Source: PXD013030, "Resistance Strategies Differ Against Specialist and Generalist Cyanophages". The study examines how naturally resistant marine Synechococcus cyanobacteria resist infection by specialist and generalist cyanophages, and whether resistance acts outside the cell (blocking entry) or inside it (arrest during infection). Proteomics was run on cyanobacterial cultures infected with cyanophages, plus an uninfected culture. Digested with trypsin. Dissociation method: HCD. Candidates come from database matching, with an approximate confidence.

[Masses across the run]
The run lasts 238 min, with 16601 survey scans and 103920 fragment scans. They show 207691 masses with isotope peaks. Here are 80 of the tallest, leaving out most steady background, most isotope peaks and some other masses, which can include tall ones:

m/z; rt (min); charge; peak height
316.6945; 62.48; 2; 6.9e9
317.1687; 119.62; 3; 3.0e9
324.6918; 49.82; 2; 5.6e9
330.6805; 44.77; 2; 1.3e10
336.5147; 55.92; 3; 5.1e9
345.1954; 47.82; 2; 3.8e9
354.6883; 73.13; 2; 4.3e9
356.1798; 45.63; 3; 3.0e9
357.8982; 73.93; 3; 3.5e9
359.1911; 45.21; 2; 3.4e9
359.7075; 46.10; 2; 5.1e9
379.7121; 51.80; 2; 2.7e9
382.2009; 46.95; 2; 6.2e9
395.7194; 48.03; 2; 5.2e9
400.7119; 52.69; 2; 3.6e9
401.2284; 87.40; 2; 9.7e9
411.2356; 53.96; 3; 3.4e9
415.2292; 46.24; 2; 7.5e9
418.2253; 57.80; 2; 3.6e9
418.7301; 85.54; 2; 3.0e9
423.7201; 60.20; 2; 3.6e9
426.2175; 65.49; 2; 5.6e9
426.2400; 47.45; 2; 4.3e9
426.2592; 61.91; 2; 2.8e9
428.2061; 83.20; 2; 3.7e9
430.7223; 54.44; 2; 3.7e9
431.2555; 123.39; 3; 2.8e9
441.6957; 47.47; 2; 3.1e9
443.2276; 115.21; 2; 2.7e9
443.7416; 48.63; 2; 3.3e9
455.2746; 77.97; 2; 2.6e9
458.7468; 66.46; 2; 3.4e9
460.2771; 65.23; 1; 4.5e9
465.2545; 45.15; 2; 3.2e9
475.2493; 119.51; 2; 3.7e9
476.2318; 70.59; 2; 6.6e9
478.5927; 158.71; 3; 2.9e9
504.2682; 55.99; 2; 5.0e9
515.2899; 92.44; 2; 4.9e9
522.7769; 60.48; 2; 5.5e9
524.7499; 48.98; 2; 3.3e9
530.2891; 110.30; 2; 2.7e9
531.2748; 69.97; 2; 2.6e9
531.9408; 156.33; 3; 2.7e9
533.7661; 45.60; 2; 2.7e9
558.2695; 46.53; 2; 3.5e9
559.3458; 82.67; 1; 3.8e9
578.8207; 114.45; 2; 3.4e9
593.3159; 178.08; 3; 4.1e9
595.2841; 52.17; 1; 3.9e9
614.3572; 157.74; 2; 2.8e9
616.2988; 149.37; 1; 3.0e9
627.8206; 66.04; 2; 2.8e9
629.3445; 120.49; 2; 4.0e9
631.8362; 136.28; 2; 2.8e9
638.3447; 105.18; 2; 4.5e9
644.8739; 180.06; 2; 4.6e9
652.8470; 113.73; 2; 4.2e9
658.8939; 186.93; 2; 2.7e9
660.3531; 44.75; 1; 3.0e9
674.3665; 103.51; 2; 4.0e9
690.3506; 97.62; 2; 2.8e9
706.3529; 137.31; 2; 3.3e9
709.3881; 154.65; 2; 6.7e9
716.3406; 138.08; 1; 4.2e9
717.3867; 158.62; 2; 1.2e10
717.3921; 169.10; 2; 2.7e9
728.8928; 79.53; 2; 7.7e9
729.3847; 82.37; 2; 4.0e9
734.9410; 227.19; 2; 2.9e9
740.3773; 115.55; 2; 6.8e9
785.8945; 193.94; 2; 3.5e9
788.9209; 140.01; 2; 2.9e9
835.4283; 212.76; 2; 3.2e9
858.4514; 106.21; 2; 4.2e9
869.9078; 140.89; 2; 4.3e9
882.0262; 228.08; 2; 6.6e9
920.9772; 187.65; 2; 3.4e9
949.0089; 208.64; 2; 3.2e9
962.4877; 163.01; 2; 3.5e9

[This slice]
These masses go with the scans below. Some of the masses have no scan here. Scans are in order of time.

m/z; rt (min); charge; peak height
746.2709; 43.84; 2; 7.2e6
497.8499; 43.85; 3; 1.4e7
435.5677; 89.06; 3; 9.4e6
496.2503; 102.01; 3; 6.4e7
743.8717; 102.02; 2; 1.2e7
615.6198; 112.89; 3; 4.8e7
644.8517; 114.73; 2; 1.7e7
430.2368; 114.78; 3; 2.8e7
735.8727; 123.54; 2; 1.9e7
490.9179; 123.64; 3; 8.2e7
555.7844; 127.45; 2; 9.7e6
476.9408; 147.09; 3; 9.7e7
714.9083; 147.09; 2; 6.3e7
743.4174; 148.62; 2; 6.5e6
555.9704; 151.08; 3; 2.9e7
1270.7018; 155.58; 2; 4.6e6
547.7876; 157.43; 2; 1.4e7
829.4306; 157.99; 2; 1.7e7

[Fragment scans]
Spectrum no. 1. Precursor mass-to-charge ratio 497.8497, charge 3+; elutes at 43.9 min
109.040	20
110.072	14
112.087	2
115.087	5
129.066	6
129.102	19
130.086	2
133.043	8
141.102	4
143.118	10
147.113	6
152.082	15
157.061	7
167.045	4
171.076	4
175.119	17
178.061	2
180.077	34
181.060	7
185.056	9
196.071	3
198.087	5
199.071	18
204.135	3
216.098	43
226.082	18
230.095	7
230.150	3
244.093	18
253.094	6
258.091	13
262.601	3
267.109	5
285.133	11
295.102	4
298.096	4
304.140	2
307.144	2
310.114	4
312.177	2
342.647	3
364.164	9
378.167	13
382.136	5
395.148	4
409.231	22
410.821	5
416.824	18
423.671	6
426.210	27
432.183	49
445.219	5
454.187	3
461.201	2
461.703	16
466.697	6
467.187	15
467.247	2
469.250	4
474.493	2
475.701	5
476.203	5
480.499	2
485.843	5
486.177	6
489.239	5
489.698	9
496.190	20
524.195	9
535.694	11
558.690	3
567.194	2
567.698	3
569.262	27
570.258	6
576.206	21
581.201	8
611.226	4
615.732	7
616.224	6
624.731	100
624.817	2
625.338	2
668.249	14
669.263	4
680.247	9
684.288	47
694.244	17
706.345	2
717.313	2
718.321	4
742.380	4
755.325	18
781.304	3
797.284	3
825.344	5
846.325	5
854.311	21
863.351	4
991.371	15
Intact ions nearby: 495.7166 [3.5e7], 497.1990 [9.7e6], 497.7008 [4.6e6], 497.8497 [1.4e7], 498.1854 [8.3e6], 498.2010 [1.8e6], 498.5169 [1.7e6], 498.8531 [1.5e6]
Peptide: NEPC[Carbamidomethyl]HGEGSC[Carbamidomethyl]GC[Carbamidomethyl]K
Estimated confidence: 0.99
Alternatives: none
Fragment annotation:
147.113  y1
307.144  y2
364.164  y3
524.195  y4
262.601  y4++
611.226  y5
668.249  y6
797.284  y7
854.311  y8
991.371  y9
496.190  y9++
576.206  y10++
624.731  y11++
416.824  y11+++
244.093  b2
129.102  y1-H2O
130.086  y1-NH3
567.194  y10-H2O++
615.732  y11-H2O++
680.247  y12-H2O++
226.082  b2-H2O
216.098  a2
395.148  PC[Carbamidomethyl]H internal
110.072  Imm-H
133.043  Imm-C(cam)

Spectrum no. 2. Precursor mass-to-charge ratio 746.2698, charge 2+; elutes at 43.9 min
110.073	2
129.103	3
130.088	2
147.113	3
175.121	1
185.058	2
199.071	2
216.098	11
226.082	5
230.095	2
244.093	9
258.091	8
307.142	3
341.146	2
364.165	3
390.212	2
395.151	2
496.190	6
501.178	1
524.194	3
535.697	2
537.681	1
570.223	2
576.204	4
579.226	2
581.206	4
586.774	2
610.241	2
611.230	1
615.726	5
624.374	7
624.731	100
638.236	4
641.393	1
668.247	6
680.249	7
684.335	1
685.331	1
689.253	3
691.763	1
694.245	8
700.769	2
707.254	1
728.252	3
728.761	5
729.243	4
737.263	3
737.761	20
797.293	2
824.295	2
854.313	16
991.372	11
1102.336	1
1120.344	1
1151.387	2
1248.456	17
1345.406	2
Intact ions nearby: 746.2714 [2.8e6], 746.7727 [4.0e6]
Same neutral mass as scan 1, in a different charge state and at about the same time. The peaks in common include that scan's y5, y6, y7, y8, y9, y9++, y10++ and y11++.
Peptide: NEPC[Carbamidomethyl]HGEGSC[Carbamidomethyl]GC[Carbamidomethyl]K
Estimated confidence: 0.90
Alternatives: none
Fragment annotation:
147.113  y1
307.142  y2
364.165  y3
524.194  y4
611.230  y5
668.247  y6
797.293  y7
854.313  y8
991.372  y9
496.190  y9++
576.204  y10++
1248.456  y11
624.731  y11++
689.253  y12++
244.093  b2
341.146  b3
501.178  b4
638.236  b5
824.295  b7
129.103  y1-H2O
130.088  y1-NH3
615.726  y11-H2O++
680.249  y12-H2O++
226.082  b2-H2O
216.098  a2
610.241  a5
737.263  precursor-H2O++
737.761  precursor-NH3++
230.095  PC[Carbamidomethyl]-CO internal
258.091  PC[Carbamidomethyl] internal
395.151  PC[Carbamidomethyl]H internal
110.073  Imm-H

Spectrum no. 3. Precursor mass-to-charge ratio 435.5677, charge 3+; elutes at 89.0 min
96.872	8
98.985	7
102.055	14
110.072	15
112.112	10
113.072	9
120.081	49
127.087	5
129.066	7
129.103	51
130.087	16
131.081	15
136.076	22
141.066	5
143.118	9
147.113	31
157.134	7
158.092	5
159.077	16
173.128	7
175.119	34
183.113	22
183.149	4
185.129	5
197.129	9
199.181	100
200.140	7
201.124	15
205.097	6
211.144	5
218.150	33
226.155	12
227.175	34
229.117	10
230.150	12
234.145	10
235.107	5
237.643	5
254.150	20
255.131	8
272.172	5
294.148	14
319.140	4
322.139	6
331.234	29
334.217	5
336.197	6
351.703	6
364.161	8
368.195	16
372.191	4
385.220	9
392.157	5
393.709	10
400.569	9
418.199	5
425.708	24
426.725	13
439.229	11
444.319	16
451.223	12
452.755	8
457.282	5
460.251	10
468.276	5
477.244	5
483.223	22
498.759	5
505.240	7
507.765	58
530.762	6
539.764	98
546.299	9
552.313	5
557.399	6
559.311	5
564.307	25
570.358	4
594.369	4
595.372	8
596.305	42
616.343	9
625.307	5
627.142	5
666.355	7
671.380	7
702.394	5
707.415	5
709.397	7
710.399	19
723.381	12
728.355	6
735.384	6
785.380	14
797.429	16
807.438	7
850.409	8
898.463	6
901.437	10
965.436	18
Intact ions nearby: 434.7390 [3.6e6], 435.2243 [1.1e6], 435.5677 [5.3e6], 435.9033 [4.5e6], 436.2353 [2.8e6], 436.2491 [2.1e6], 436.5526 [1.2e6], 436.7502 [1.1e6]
Peptide: ILLDDGRVEM[Oxidation]K
Estimated confidence: 0.99
Alternatives: none
Fragment annotation:
147.113  y1
294.148  y2
735.384  y6
368.195  y6++
850.409  y7
425.708  y7++
965.436  y8
483.223  y8++
539.764  y9++
596.305  y10++
227.175  b2
129.103  y1-H2O
130.087  y1-NH3
230.150  y2-CH4SO
671.380  y6-CH4SO
336.197  y6-CH4SO++
393.709  y7-CH4SO++
901.437  y8-CH4SO
451.223  y8-CH4SO++
507.765  y9-CH4SO++
530.762  y9-H2O++
564.307  y10-CH4SO++
199.181  a2
385.220  RVE internal
102.055  Imm-E

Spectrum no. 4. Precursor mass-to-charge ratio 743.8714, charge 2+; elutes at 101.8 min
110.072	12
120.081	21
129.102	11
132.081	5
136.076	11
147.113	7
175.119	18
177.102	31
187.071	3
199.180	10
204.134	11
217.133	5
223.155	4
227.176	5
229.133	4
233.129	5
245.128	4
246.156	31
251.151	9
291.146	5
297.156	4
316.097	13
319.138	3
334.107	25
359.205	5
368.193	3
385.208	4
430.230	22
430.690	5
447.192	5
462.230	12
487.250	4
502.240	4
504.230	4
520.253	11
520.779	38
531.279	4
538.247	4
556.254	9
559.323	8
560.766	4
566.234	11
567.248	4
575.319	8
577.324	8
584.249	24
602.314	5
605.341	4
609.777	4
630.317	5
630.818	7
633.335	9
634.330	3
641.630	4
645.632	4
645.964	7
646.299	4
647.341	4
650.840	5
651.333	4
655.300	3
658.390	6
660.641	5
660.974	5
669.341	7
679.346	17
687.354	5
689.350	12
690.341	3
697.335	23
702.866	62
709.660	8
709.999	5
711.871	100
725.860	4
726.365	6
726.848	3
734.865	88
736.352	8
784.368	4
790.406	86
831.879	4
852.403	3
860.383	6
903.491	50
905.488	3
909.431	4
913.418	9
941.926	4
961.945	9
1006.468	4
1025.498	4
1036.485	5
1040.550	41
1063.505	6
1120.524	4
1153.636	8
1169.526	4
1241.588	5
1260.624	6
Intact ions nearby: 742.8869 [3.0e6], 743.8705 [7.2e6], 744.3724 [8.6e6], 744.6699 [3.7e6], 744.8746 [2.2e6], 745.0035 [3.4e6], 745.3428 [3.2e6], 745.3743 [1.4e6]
Peptide: EGM[Oxidation]IHISQLSEAR
Estimated confidence: 0.99
Alternatives: none
Fragment annotation:
175.119  y1
246.156  y2
462.230  y4
575.319  y5
790.406  y7
903.491  y8
1040.550  y9
520.779  y9++
1153.636  y10
577.324  y10++
650.840  y11++
679.346  y12++
187.071  b2
334.107  b3
447.192  b4
584.249  b5
697.335  b6
784.368  b7
1241.588  b11
229.133  y2-NH3
316.097  b3-H2O
520.253  b5-CH4SO
566.234  b5-H2O
633.335  b6-CH4SO
556.254  a5
669.341  a6
711.871  precursor-CH4SO++
734.865  precursor-H2O++
223.155  IH-CO internal
251.151  IH internal
110.072  Imm-H

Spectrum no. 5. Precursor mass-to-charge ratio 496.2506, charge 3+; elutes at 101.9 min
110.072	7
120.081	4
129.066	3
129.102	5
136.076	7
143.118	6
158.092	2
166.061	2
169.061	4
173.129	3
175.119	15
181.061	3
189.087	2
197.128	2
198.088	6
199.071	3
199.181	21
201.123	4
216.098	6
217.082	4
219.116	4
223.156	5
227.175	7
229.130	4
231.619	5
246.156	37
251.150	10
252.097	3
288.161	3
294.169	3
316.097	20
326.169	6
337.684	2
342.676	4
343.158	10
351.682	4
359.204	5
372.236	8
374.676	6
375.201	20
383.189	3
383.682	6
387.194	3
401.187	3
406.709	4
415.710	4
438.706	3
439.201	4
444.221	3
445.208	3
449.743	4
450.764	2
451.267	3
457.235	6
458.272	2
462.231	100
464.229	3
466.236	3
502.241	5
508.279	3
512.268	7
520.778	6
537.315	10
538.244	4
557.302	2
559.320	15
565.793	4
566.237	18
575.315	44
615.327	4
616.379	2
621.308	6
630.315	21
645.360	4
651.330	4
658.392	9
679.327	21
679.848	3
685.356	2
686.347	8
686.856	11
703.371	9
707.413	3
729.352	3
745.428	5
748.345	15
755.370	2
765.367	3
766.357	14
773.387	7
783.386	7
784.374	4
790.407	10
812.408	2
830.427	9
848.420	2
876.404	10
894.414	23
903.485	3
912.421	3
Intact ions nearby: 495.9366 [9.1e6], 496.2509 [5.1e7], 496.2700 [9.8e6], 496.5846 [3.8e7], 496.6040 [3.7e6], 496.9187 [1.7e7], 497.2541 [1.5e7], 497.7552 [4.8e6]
The same neutral mass as scan 4, at another charge and at about the same time. Shared peaks include scan 4's b7, y1, y2, y4, y5, y7, y8 and y9++.
Peptide: EGM[Oxidation]IHISQLSEAR
Estimated confidence: 0.99
Alternatives: none
Fragment annotation:
175.119  y1
246.156  y2
375.201  y3
462.231  y4
231.619  y4++
575.315  y5
288.161  y5++
703.371  y6
790.407  y7
903.485  y8
520.778  y9++
784.374  b7
912.421  b8
158.092  y1-NH3
229.130  y2-NH3
444.221  y4-H2O
445.208  y4-NH3
557.302  y5-H2O
685.356  y6-H2O
686.347  y6-NH3
773.387  y7-NH3
387.194  y7-NH3++
512.268  y9-NH3++
169.061  b2-H2O
316.097  b3-H2O
566.237  b5-H2O
679.327  b6-H2O
766.357  b7-H2O
383.682  b7-H2O++
894.414  b8-H2O
173.129  IS-CO internal
189.087  SE-CO internal
198.088  SQ-H2O internal
199.071  SE-H2O internal
201.123  IS internal
216.098  SQ internal
217.082  SE internal
223.156  IH-CO internal
251.150  IH internal
451.267  IHIS internal
110.072  Imm-H

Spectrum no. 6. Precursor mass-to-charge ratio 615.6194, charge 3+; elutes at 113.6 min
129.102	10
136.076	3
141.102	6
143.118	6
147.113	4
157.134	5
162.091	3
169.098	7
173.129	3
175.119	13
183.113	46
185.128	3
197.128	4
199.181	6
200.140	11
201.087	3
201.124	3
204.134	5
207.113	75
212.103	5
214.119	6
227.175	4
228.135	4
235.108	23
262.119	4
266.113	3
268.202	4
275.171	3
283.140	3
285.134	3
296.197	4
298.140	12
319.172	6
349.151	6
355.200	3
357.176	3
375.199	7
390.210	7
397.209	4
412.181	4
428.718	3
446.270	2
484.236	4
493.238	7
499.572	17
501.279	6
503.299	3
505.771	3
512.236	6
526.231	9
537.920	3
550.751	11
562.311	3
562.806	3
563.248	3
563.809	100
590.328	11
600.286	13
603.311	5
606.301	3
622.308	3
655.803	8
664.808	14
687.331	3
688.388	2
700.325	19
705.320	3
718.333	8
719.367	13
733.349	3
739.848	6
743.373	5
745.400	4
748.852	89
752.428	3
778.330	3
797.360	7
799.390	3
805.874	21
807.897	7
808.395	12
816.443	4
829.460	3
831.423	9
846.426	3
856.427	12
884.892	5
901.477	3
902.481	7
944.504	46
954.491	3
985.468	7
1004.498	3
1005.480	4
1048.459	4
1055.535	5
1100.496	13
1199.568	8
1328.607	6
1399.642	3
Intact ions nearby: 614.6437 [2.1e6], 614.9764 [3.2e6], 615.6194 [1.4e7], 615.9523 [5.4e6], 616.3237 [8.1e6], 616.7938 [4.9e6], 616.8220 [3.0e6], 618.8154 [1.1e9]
Peptide: SFNPAEVDEHESLAGSR
Estimated confidence: 0.99
Alternatives: none
Fragment annotation:
175.119  y1
319.172  y3
390.210  y4
503.299  y5
590.328  y6
719.367  y7
856.427  y8
428.718  y8++
985.468  y9
493.238  y9++
1100.496  y10
550.751  y10++
1199.568  y11
600.286  y11++
1328.607  y12
664.808  y12++
1399.642  y13
700.325  y13++
748.852  y14++
499.572  y14+++
805.874  y15++
235.108  b2
349.151  b3
484.236  y9-H2O++
655.803  y12-H2O++
739.848  y14-H2O++
797.360  y15-NH3++
207.113  a2
141.102  PA-CO internal
157.134  LA-CO internal
169.098  PA internal
173.129  SL-CO internal
183.113  SL-H2O internal
185.128  LA internal
201.087  AE internal
201.124  SL internal
212.103  NP internal
262.119  FN internal
283.140  NPA internal
298.140  PAE internal
397.209  PAEV internal
412.181  NPAE internal
512.236  PAEVD internal

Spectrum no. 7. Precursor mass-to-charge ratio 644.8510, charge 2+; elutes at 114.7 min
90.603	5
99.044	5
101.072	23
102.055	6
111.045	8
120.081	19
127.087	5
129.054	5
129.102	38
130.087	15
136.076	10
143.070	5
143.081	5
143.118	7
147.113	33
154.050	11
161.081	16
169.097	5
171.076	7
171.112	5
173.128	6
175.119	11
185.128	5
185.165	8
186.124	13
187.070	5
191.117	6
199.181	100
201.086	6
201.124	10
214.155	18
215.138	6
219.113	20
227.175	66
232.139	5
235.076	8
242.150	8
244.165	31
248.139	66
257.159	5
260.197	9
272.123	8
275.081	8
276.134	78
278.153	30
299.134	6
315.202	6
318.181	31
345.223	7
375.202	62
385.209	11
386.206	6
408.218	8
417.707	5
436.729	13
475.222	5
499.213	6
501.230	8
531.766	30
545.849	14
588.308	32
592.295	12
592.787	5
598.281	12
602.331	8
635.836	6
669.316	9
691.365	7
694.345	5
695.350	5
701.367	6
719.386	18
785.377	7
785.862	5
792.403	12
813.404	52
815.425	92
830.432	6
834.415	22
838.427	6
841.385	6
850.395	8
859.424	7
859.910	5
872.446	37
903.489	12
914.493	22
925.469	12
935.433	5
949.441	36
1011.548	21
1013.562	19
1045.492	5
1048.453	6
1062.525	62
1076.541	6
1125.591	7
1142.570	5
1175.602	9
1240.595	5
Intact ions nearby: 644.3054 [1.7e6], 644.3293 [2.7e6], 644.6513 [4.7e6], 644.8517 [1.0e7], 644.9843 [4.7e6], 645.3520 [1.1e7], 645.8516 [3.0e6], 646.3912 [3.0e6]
Relative to scan 3, this peptide measures about 15.99 Da lighter. The peaks in common include scan 3's b2 and y1. Shifted by that mass, divided by the ion's charge: scan 3's y2 to 278.153, y6 to 719.386, y7 to 834.415, y7++ to 417.707, y8 to 949.441.
Peptide: ILLDDGRVEMK
Estimated confidence: 0.99
Alternatives: none
Fragment annotation:
147.113  y1
278.153  y2
719.386  y6
834.415  y7
417.707  y7++
949.441  y8
475.222  y8++
1062.525  y9
531.766  y9++
1175.602  y10
588.308  y10++
227.175  b2
1011.548  b9
129.102  y1-H2O
130.087  y1-NH3
1045.492  y9-NH3
199.181  a2
102.055  Imm-E

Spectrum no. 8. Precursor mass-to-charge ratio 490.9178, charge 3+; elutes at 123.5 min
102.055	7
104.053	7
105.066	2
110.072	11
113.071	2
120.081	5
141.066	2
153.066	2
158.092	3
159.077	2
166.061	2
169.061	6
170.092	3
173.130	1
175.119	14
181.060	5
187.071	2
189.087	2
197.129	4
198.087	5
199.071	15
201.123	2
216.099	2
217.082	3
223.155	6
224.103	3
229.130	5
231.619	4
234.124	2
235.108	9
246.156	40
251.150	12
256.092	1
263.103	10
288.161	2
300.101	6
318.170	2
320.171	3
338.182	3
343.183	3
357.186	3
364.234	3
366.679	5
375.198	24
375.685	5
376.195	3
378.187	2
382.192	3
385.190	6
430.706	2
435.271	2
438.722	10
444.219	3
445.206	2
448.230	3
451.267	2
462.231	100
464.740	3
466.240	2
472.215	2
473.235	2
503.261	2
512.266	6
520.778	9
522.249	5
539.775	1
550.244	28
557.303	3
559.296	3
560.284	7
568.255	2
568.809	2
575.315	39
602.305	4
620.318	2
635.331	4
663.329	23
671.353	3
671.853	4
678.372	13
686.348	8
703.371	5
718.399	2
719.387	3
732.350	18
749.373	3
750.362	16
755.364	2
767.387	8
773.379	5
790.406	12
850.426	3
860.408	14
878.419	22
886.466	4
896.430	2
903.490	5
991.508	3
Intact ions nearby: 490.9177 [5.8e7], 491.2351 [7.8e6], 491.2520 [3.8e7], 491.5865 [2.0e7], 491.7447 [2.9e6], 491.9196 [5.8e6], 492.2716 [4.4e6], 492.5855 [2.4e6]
Against scan 4, the neutral mass is about 16.00 Da lighter. The peaks in common include that scan's b2, y1, y2, y4, y5, y7, y8 and y9++. Moved by the same mass, divided by the ion's charge: that scan's b5 to 568.255, y12++ to 671.353.
Peptide: EGMIHISQLSEAR
Estimated confidence: 0.99
Alternatives: none
Fragment annotation:
175.119  y1
246.156  y2
375.198  y3
462.231  y4
231.619  y4++
575.315  y5
288.161  y5++
703.371  y6
790.406  y7
903.490  y8
520.778  y9++
671.353  y12++
187.071  b2
568.255  b5
896.430  b8
158.092  y1-NH3
229.130  y2-NH3
357.186  y3-H2O
444.219  y4-H2O
445.206  y4-NH3
557.303  y5-H2O
686.348  y6-NH3
343.183  y6-H2O++
773.379  y7-NH3
886.466  y8-NH3
512.266  y9-NH3++
568.809  y10-NH3++
169.061  b2-H2O
300.101  b3-H2O
550.244  b5-H2O
663.329  b6-H2O
750.362  b7-H2O
375.685  b7-H2O++
878.419  b8-H2O
991.508  b9-H2O
539.775  b10-H2O++
102.055  a1
159.077  a2
173.130  IS-CO internal
189.087  SE-CO internal
198.087  SQ-H2O internal
199.071  SE-H2O internal
201.123  IS internal
216.099  SQ internal
217.082  SE internal
223.155  IH-CO internal
251.150  IH internal
320.171  HIS-H2O internal
338.182  HIS internal
364.234  IHI internal
382.192  MIH internal
451.267  IHIS internal
466.240  HISQ internal
104.053  Imm-M
110.072  Imm-H
671.853  y12++ iso1

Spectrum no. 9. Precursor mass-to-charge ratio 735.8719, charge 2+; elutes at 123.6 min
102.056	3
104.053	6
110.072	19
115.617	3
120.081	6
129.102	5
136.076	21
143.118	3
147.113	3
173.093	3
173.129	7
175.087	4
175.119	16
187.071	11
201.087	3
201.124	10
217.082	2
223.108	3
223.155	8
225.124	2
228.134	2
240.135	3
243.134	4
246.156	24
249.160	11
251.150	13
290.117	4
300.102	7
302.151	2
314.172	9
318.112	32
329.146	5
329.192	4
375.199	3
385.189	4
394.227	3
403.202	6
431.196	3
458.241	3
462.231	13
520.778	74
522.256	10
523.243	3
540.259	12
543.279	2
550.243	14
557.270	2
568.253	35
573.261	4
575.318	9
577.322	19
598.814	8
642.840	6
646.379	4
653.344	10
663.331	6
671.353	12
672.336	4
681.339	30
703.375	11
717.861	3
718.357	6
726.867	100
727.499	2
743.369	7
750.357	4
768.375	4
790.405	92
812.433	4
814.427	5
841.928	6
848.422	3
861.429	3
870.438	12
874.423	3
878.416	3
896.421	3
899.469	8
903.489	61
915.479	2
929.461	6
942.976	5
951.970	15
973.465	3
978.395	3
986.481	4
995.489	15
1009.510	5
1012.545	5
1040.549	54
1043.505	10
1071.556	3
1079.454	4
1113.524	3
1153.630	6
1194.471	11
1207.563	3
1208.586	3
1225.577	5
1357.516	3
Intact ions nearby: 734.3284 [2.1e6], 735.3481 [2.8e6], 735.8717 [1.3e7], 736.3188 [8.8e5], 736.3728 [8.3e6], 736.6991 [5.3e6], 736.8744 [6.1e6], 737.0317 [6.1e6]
Same neutral mass as scan 8, at another charge and at about the same time. The peaks in common include scan 8's y3, y4, y5, y6, y7, y8, y9++ and y12++.
Peptide: EGMIHISQLSEAR
Estimated confidence: 0.99
Alternatives: none
Fragment annotation:
175.119  y1
246.156  y2
375.199  y3
462.231  y4
575.318  y5
703.375  y6
790.405  y7
903.489  y8
1040.549  y9
520.778  y9++
1153.630  y10
577.322  y10++
642.840  y11++
671.353  y12++
187.071  b2
318.112  b3
431.196  b4
568.253  b5
681.339  b6
768.375  b7
1009.510  b9
1225.577  b11
300.102  b3-H2O
550.243  b5-H2O
663.331  b6-H2O
750.357  b7-H2O
878.416  b8-H2O
540.259  b10-NH3++
102.056  a1
290.117  a3
403.202  a4
653.344  a6
726.867  precursor-H2O++
173.093  EA-CO internal
173.129  IS-CO internal
201.087  EA internal
201.124  IS internal
217.082  SE internal
223.155  IH-CO internal
251.150  IH internal
302.151  GMI internal
104.053  Imm-M
110.072  Imm-H

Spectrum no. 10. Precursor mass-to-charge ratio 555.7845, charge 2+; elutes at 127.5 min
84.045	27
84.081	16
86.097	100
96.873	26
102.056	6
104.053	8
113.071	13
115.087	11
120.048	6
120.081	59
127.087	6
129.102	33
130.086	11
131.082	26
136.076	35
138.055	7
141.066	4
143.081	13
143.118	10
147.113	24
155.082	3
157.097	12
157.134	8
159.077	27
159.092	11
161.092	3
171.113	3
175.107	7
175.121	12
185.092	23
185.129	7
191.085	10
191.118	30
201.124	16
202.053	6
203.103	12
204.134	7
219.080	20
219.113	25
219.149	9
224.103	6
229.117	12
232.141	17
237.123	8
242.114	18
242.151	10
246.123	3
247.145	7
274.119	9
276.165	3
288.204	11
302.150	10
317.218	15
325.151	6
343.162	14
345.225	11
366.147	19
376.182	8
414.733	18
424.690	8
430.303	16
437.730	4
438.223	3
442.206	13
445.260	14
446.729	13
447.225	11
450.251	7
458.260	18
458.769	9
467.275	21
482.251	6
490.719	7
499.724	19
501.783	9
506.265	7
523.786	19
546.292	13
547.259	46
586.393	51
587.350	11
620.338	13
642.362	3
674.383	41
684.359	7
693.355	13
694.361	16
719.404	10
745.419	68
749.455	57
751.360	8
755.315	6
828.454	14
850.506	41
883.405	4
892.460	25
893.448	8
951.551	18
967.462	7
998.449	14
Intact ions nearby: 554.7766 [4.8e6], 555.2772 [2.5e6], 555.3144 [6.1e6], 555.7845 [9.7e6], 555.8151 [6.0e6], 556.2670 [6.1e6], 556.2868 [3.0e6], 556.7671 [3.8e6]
Peptide: FAM[Oxidation]ASELLGR
Estimated confidence: 0.99
Alternatives: none
Fragment annotation:
175.121  y1
232.141  y2
345.225  y3
587.350  y5
674.383  y6
745.419  y7
892.460  y8
446.729  y8++
482.251  y9++
219.113  b2
366.147  b3
828.454  y8-CH4SO
414.733  y8-CH4SO++
437.730  y8-H2O++
438.223  y8-NH3++
450.251  y9-CH4SO++
302.150  b3-CH4SO
191.118  a2
523.786  precursor-CH4SO++
84.045  Imm-E-H2O
86.097  Imm-L/I
102.056  Imm-E
104.053  Imm-M
120.081  Imm-F

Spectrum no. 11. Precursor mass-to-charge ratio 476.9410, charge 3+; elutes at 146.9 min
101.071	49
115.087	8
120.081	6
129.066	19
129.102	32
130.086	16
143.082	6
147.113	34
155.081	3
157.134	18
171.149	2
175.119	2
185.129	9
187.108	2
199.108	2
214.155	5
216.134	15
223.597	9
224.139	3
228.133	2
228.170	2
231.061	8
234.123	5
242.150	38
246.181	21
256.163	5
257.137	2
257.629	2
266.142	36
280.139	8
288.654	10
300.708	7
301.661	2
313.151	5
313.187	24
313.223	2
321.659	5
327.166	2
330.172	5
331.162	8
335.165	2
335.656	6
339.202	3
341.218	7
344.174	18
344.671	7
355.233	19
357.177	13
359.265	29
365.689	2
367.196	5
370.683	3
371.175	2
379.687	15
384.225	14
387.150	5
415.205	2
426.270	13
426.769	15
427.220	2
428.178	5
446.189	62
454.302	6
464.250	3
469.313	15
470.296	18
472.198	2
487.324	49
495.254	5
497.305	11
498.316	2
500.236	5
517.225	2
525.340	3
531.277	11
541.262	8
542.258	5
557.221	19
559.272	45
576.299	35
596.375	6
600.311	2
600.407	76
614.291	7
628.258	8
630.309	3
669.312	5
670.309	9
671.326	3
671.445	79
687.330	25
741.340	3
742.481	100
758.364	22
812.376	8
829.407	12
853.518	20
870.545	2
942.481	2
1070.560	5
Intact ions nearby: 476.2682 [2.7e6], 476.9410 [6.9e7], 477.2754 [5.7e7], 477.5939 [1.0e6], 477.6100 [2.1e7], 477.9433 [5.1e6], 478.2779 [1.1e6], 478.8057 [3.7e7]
Peptide: SKDDLQAAIQLVK
Estimated confidence: 0.99
Alternatives: none
Fragment annotation:
147.113  y1
246.181  y2
359.265  y3
487.324  y4
600.407  y5
300.708  y5++
671.445  y6
742.481  y7
870.545  y8
216.134  b2
331.162  b3
446.189  b4
223.597  b4++
559.272  b5
280.139  b5++
687.330  b6
758.364  b7
379.687  b7++
829.407  b8
415.205  b8++
942.481  b9
129.102  y1-H2O
130.086  y1-NH3
228.170  y2-H2O
469.313  y4-H2O
470.296  y4-NH3
853.518  y8-NH3
199.108  b2-NH3
313.151  b3-H2O
428.178  b4-H2O
541.262  b5-H2O
670.309  b6-NH3
335.165  b6-H2O++
335.656  b6-NH3++
741.340  b7-NH3
370.683  b7-H2O++
371.175  b7-NH3++
812.376  b8-NH3
531.277  a5
115.087  AA-CO internal
143.082  AA internal
157.134  AI-CO internal
185.129  AI internal
214.155  LQ-CO internal
231.061  DD internal
242.150  LQ internal
256.163  AAI internal
313.187  LQA internal
341.218  QLV internal
355.233  IQL internal
357.177  DLQ internal
384.225  LQAA internal
426.270  AIQL internal
454.302  IQLV internal
101.071  Imm-Q

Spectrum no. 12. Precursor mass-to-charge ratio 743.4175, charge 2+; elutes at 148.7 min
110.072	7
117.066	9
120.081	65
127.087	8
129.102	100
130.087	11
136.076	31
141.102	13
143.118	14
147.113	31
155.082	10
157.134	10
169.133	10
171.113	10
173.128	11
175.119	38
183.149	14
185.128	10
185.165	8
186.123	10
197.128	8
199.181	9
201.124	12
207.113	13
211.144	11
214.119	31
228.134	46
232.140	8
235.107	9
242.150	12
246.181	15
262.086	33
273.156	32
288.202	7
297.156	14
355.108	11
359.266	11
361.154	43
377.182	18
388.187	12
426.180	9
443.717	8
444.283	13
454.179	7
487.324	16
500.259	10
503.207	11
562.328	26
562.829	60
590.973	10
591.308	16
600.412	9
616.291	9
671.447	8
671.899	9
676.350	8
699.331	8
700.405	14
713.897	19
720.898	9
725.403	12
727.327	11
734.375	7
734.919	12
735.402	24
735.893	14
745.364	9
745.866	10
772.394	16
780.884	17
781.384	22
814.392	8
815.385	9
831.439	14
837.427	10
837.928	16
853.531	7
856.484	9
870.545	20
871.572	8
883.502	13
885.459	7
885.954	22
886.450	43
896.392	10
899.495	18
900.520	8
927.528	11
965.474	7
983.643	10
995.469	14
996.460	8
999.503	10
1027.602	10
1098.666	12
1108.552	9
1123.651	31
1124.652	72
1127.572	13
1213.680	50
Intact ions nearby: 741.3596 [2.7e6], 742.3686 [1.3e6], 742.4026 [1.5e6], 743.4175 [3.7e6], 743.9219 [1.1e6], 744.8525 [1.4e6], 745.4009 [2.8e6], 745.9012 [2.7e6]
Relative to scan 11, this peptide measures about 57.02 Da heavier. The peaks in common include that scan's y1, y2, y3, y4, y5, y6 and y8. Shifted by that mass: that scan's b2 to 273.156, b3 to 388.187, b4 to 503.207, b5 to 616.291, b7 to 815.385.
Peptide: SK[Carbamidomethyl]DDLQAAIQLVK
Estimated confidence: 0.55
Alternatives: [Carbamidomethyl]-SKDDLQAAIQLVK - 0.15
Same sequence; the site is what is uncertain.
Fragment annotation for the first candidate:
147.113  y1
246.181  y2
359.266  y3
487.324  y4
600.412  y5
671.447  y6
870.545  y8
1098.666  y10
1213.680  y11
273.156  b2
388.187  b3
503.207  b4
616.291  b5
815.385  b7
443.717  b8++
999.503  b9
500.259  b9++
1127.572  b10
129.102  y1-H2O
130.087  y1-NH3
727.327  b6-NH3

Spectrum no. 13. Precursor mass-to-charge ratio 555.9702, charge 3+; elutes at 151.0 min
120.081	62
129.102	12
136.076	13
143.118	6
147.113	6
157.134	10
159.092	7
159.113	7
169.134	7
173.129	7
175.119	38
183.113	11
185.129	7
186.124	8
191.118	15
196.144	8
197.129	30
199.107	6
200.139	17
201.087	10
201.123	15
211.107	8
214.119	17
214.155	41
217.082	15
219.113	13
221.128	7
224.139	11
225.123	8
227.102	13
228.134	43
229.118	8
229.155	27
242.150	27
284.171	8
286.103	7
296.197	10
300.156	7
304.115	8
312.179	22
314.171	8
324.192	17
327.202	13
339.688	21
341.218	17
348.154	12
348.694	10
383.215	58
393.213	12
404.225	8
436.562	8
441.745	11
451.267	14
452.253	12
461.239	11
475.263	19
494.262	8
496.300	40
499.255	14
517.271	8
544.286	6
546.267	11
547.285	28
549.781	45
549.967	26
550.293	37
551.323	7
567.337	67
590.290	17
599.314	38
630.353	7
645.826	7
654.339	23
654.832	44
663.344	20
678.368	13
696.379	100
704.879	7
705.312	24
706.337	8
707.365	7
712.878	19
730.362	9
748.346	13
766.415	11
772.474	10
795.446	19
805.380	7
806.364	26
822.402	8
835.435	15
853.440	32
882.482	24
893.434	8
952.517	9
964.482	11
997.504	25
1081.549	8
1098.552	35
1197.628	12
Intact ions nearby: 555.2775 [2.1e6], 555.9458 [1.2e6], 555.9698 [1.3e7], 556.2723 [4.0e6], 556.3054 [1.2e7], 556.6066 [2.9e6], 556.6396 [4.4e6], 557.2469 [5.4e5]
Peptide: QLVQVTDSVEALAHR
Estimated confidence: 0.99
Alternatives: none
Fragment annotation:
175.119  y1
312.179  y2
383.215  y3
496.300  y4
567.337  y5
284.171  y5++
696.379  y6
348.694  y6++
795.446  y7
882.482  y8
441.745  y8++
997.504  y9
499.255  y9++
1098.552  y10
549.781  y10++
1197.628  y11
599.314  y11++
663.344  y12++
712.878  y13++
242.150  b2
341.218  b3
678.368  y6-H2O
339.688  y6-H2O++
654.339  y12-H2O++
654.832  y12-NH3++
224.139  b2-H2O
225.123  b2-NH3
324.192  b3-NH3
451.267  b4-H2O
452.253  b4-NH3
551.323  b5-NH3
766.415  b7-H2O
853.440  b8-H2O
952.517  b9-H2O
1081.549  b10-H2O
214.155  a2
549.967  precursor-H2O+++
550.293  precursor-NH3+++
157.134  AL-CO internal
173.129  VT-CO internal
183.113  VT-H2O internal
185.129  AL internal
200.139  VQ-CO internal
201.087  EA internal
201.123  VT internal
211.107  VE-H2O internal
217.082  TD internal
228.134  VQ internal
229.118  VE internal
286.103  TDS-H2O internal
300.156  VEA internal
304.115  TDS internal
314.171  EAL internal
327.202  VQV internal

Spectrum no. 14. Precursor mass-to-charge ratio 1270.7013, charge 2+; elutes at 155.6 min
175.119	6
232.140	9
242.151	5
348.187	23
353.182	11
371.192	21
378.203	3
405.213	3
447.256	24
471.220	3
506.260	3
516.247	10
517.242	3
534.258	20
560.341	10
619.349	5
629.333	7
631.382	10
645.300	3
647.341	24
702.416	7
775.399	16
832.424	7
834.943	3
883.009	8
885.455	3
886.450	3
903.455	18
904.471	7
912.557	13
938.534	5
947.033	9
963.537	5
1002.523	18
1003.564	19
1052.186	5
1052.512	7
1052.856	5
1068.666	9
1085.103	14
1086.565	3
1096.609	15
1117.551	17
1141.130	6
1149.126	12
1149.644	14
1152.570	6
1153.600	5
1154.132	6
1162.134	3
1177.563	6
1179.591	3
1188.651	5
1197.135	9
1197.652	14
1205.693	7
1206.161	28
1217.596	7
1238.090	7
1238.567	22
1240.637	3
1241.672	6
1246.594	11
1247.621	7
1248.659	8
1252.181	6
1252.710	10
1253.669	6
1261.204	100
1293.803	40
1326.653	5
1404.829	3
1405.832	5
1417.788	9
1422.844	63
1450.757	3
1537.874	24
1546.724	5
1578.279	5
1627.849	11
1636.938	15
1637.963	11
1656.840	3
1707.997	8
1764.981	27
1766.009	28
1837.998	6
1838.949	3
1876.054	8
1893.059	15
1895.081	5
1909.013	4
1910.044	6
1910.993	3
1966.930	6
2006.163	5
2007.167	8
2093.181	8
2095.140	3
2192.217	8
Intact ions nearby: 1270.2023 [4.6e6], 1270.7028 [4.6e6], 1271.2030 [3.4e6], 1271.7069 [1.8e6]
Peptide: ELQYLQGAVDEPKRPLAAIVGGSK isolated at M+1
Estimated confidence: 0.99
Alternatives: none
Fragment annotation:
348.187  y4
447.256  y5
560.341  y6
631.382  y7
702.416  y8
912.557  y10
1068.666  y11
1293.803  y13
1422.844  y14
1537.874  y15
1636.938  y16
1707.997  y17
1764.981  y18
883.009  y18++
1893.059  y19
947.033  y19++
2006.163  y20
1003.564  y20++
1085.103  y21++
1149.126  y22++
1205.693  y23++
371.192  b3
534.258  b4
647.341  b5
775.399  b6
832.424  b7
903.455  b8
1002.523  b9
1117.551  b10
1246.594  b11
1627.849  b14
1837.998  b16
1909.013  b17
2192.217  b20
1096.609  b20++
1197.135  b23++
1404.829  y14-H2O
1405.832  y14-NH3
1876.054  y19-NH3
938.534  y19-NH3++
353.182  b3-H2O
516.247  b4-H2O
629.333  b5-H2O
885.455  b8-H2O
1188.651  b23-NH3++
506.260  a4
619.349  a5
1261.204  precursor-H2O++
242.151  LQ internal
405.213  LQY internal
2007.167  y20 iso1

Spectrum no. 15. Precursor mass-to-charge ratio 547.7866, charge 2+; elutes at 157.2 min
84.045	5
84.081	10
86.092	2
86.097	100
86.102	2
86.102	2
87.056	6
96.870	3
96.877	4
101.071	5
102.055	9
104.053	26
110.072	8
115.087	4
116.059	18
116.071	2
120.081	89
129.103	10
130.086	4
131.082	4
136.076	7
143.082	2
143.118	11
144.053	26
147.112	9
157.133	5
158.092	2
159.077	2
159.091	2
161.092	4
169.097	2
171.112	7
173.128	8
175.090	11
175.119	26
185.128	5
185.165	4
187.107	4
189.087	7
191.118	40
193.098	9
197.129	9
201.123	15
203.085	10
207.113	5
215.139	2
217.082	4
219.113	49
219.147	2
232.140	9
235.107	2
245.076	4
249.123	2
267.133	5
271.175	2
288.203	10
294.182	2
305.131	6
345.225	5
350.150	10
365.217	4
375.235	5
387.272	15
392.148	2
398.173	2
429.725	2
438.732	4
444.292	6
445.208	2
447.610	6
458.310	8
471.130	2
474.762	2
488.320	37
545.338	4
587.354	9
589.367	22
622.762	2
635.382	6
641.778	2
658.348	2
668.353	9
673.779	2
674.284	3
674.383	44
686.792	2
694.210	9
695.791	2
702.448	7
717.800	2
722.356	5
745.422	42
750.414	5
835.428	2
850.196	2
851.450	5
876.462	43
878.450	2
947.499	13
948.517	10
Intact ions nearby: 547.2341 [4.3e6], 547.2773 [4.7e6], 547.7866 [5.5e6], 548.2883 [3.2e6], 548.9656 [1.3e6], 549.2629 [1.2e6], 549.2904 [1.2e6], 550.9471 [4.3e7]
Against scan 10, the neutral mass is about 16.00 Da lighter. The peaks in common include scan 10's b2, y1, y2, y3, y5, y6 and y7. Moved by the same mass, divided by the ion's charge: that scan's b3 to 350.150, y8 to 876.462, y8++ to 438.732.
Peptide: FAMASELLGR
Estimated confidence: 0.99
Alternatives: none
Fragment annotation:
175.119  y1
232.140  y2
345.225  y3
458.310  y4
587.354  y5
294.182  y5++
674.383  y6
745.422  y7
876.462  y8
438.732  y8++
947.499  y9
219.113  b2
350.150  b3
158.092  y1-NH3
429.725  y8-H2O++
191.118  a2
131.082  AS-CO internal
143.118  LG-CO internal
159.077  AS internal
171.112  LG internal
175.090  AM-CO internal
189.087  SE-CO internal
203.085  AM internal
217.082  SE internal
84.045  Imm-E-H2O
86.097  Imm-L/I
102.055  Imm-E
104.053  Imm-M
120.081  Imm-F

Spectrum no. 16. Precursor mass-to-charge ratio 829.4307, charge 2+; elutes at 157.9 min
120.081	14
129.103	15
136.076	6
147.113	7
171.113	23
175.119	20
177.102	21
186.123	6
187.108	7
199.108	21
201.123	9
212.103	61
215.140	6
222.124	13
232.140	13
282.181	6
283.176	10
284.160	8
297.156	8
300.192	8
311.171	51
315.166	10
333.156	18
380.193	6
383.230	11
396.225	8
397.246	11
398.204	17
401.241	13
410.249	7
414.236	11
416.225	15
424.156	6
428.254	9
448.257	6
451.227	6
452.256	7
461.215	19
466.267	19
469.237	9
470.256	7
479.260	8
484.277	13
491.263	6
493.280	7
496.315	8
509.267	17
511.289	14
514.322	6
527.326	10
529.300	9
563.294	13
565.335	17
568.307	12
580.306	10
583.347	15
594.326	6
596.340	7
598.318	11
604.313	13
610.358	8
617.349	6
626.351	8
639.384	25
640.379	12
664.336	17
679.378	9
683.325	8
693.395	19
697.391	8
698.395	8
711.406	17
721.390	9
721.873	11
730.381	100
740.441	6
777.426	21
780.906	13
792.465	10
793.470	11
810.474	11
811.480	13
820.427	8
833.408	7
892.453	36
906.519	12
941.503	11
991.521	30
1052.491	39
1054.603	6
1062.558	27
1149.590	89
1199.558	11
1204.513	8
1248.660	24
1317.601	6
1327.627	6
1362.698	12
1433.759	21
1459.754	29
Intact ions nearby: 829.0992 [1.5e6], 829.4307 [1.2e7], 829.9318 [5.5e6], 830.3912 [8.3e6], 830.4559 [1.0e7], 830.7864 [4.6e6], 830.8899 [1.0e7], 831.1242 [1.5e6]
Peptide: PTPNVSAVDLTFGPSR
Estimated confidence: 0.99
Alternatives: none
Fragment annotation:
175.119  y1
416.225  y4
563.294  y5
664.336  y6
777.426  y7
892.453  y8
991.521  y9
1062.558  y10
1149.590  y11
1248.660  y12
1362.698  y13
1459.754  y14
730.381  y14++
780.906  y15++
199.108  b2
509.267  b5
721.873  y14-NH3++
491.263  b5-H2O
171.113  a2
820.427  precursor-H2O++
311.171  PNV internal
398.204  PNVS internal
469.237  PNVSA internal
568.307  PNVSAV internal
120.081  Imm-F

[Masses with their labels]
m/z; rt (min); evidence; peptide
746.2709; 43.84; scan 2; NEPC[Carbamidomethyl]HGEGSC[Carbamidomethyl]GC[Carbamidomethyl]K
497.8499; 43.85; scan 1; NEPC[Carbamidomethyl]HGEGSC[Carbamidomethyl]GC[Carbamidomethyl]K
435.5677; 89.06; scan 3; ILLDDGRVEM[Oxidation]K
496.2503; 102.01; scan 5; EGM[Oxidation]IHISQLSEAR
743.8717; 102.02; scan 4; EGM[Oxidation]IHISQLSEAR
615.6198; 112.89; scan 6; SFNPAEVDEHESLAGSR
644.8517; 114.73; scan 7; ILLDDGRVEMK
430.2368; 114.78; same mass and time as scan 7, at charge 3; ILLDDGRVEMK
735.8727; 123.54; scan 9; EGMIHISQLSEAR
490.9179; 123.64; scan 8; EGMIHISQLSEAR
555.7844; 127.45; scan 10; FAM[Oxidation]ASELLGR
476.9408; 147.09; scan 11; SKDDLQAAIQLVK
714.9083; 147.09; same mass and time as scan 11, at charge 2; SKDDLQAAIQLVK
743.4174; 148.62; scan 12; SK[Carbamidomethyl]DDLQAAIQLVK (uncertain)
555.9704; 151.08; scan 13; QLVQVTDSVEALAHR
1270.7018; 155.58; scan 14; ELQYLQGAVDEPKRPLAAIVGGSK isolated at M+1
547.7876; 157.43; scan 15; FAMASELLGR
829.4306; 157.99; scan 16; PTPNVSAVDLTFGPSR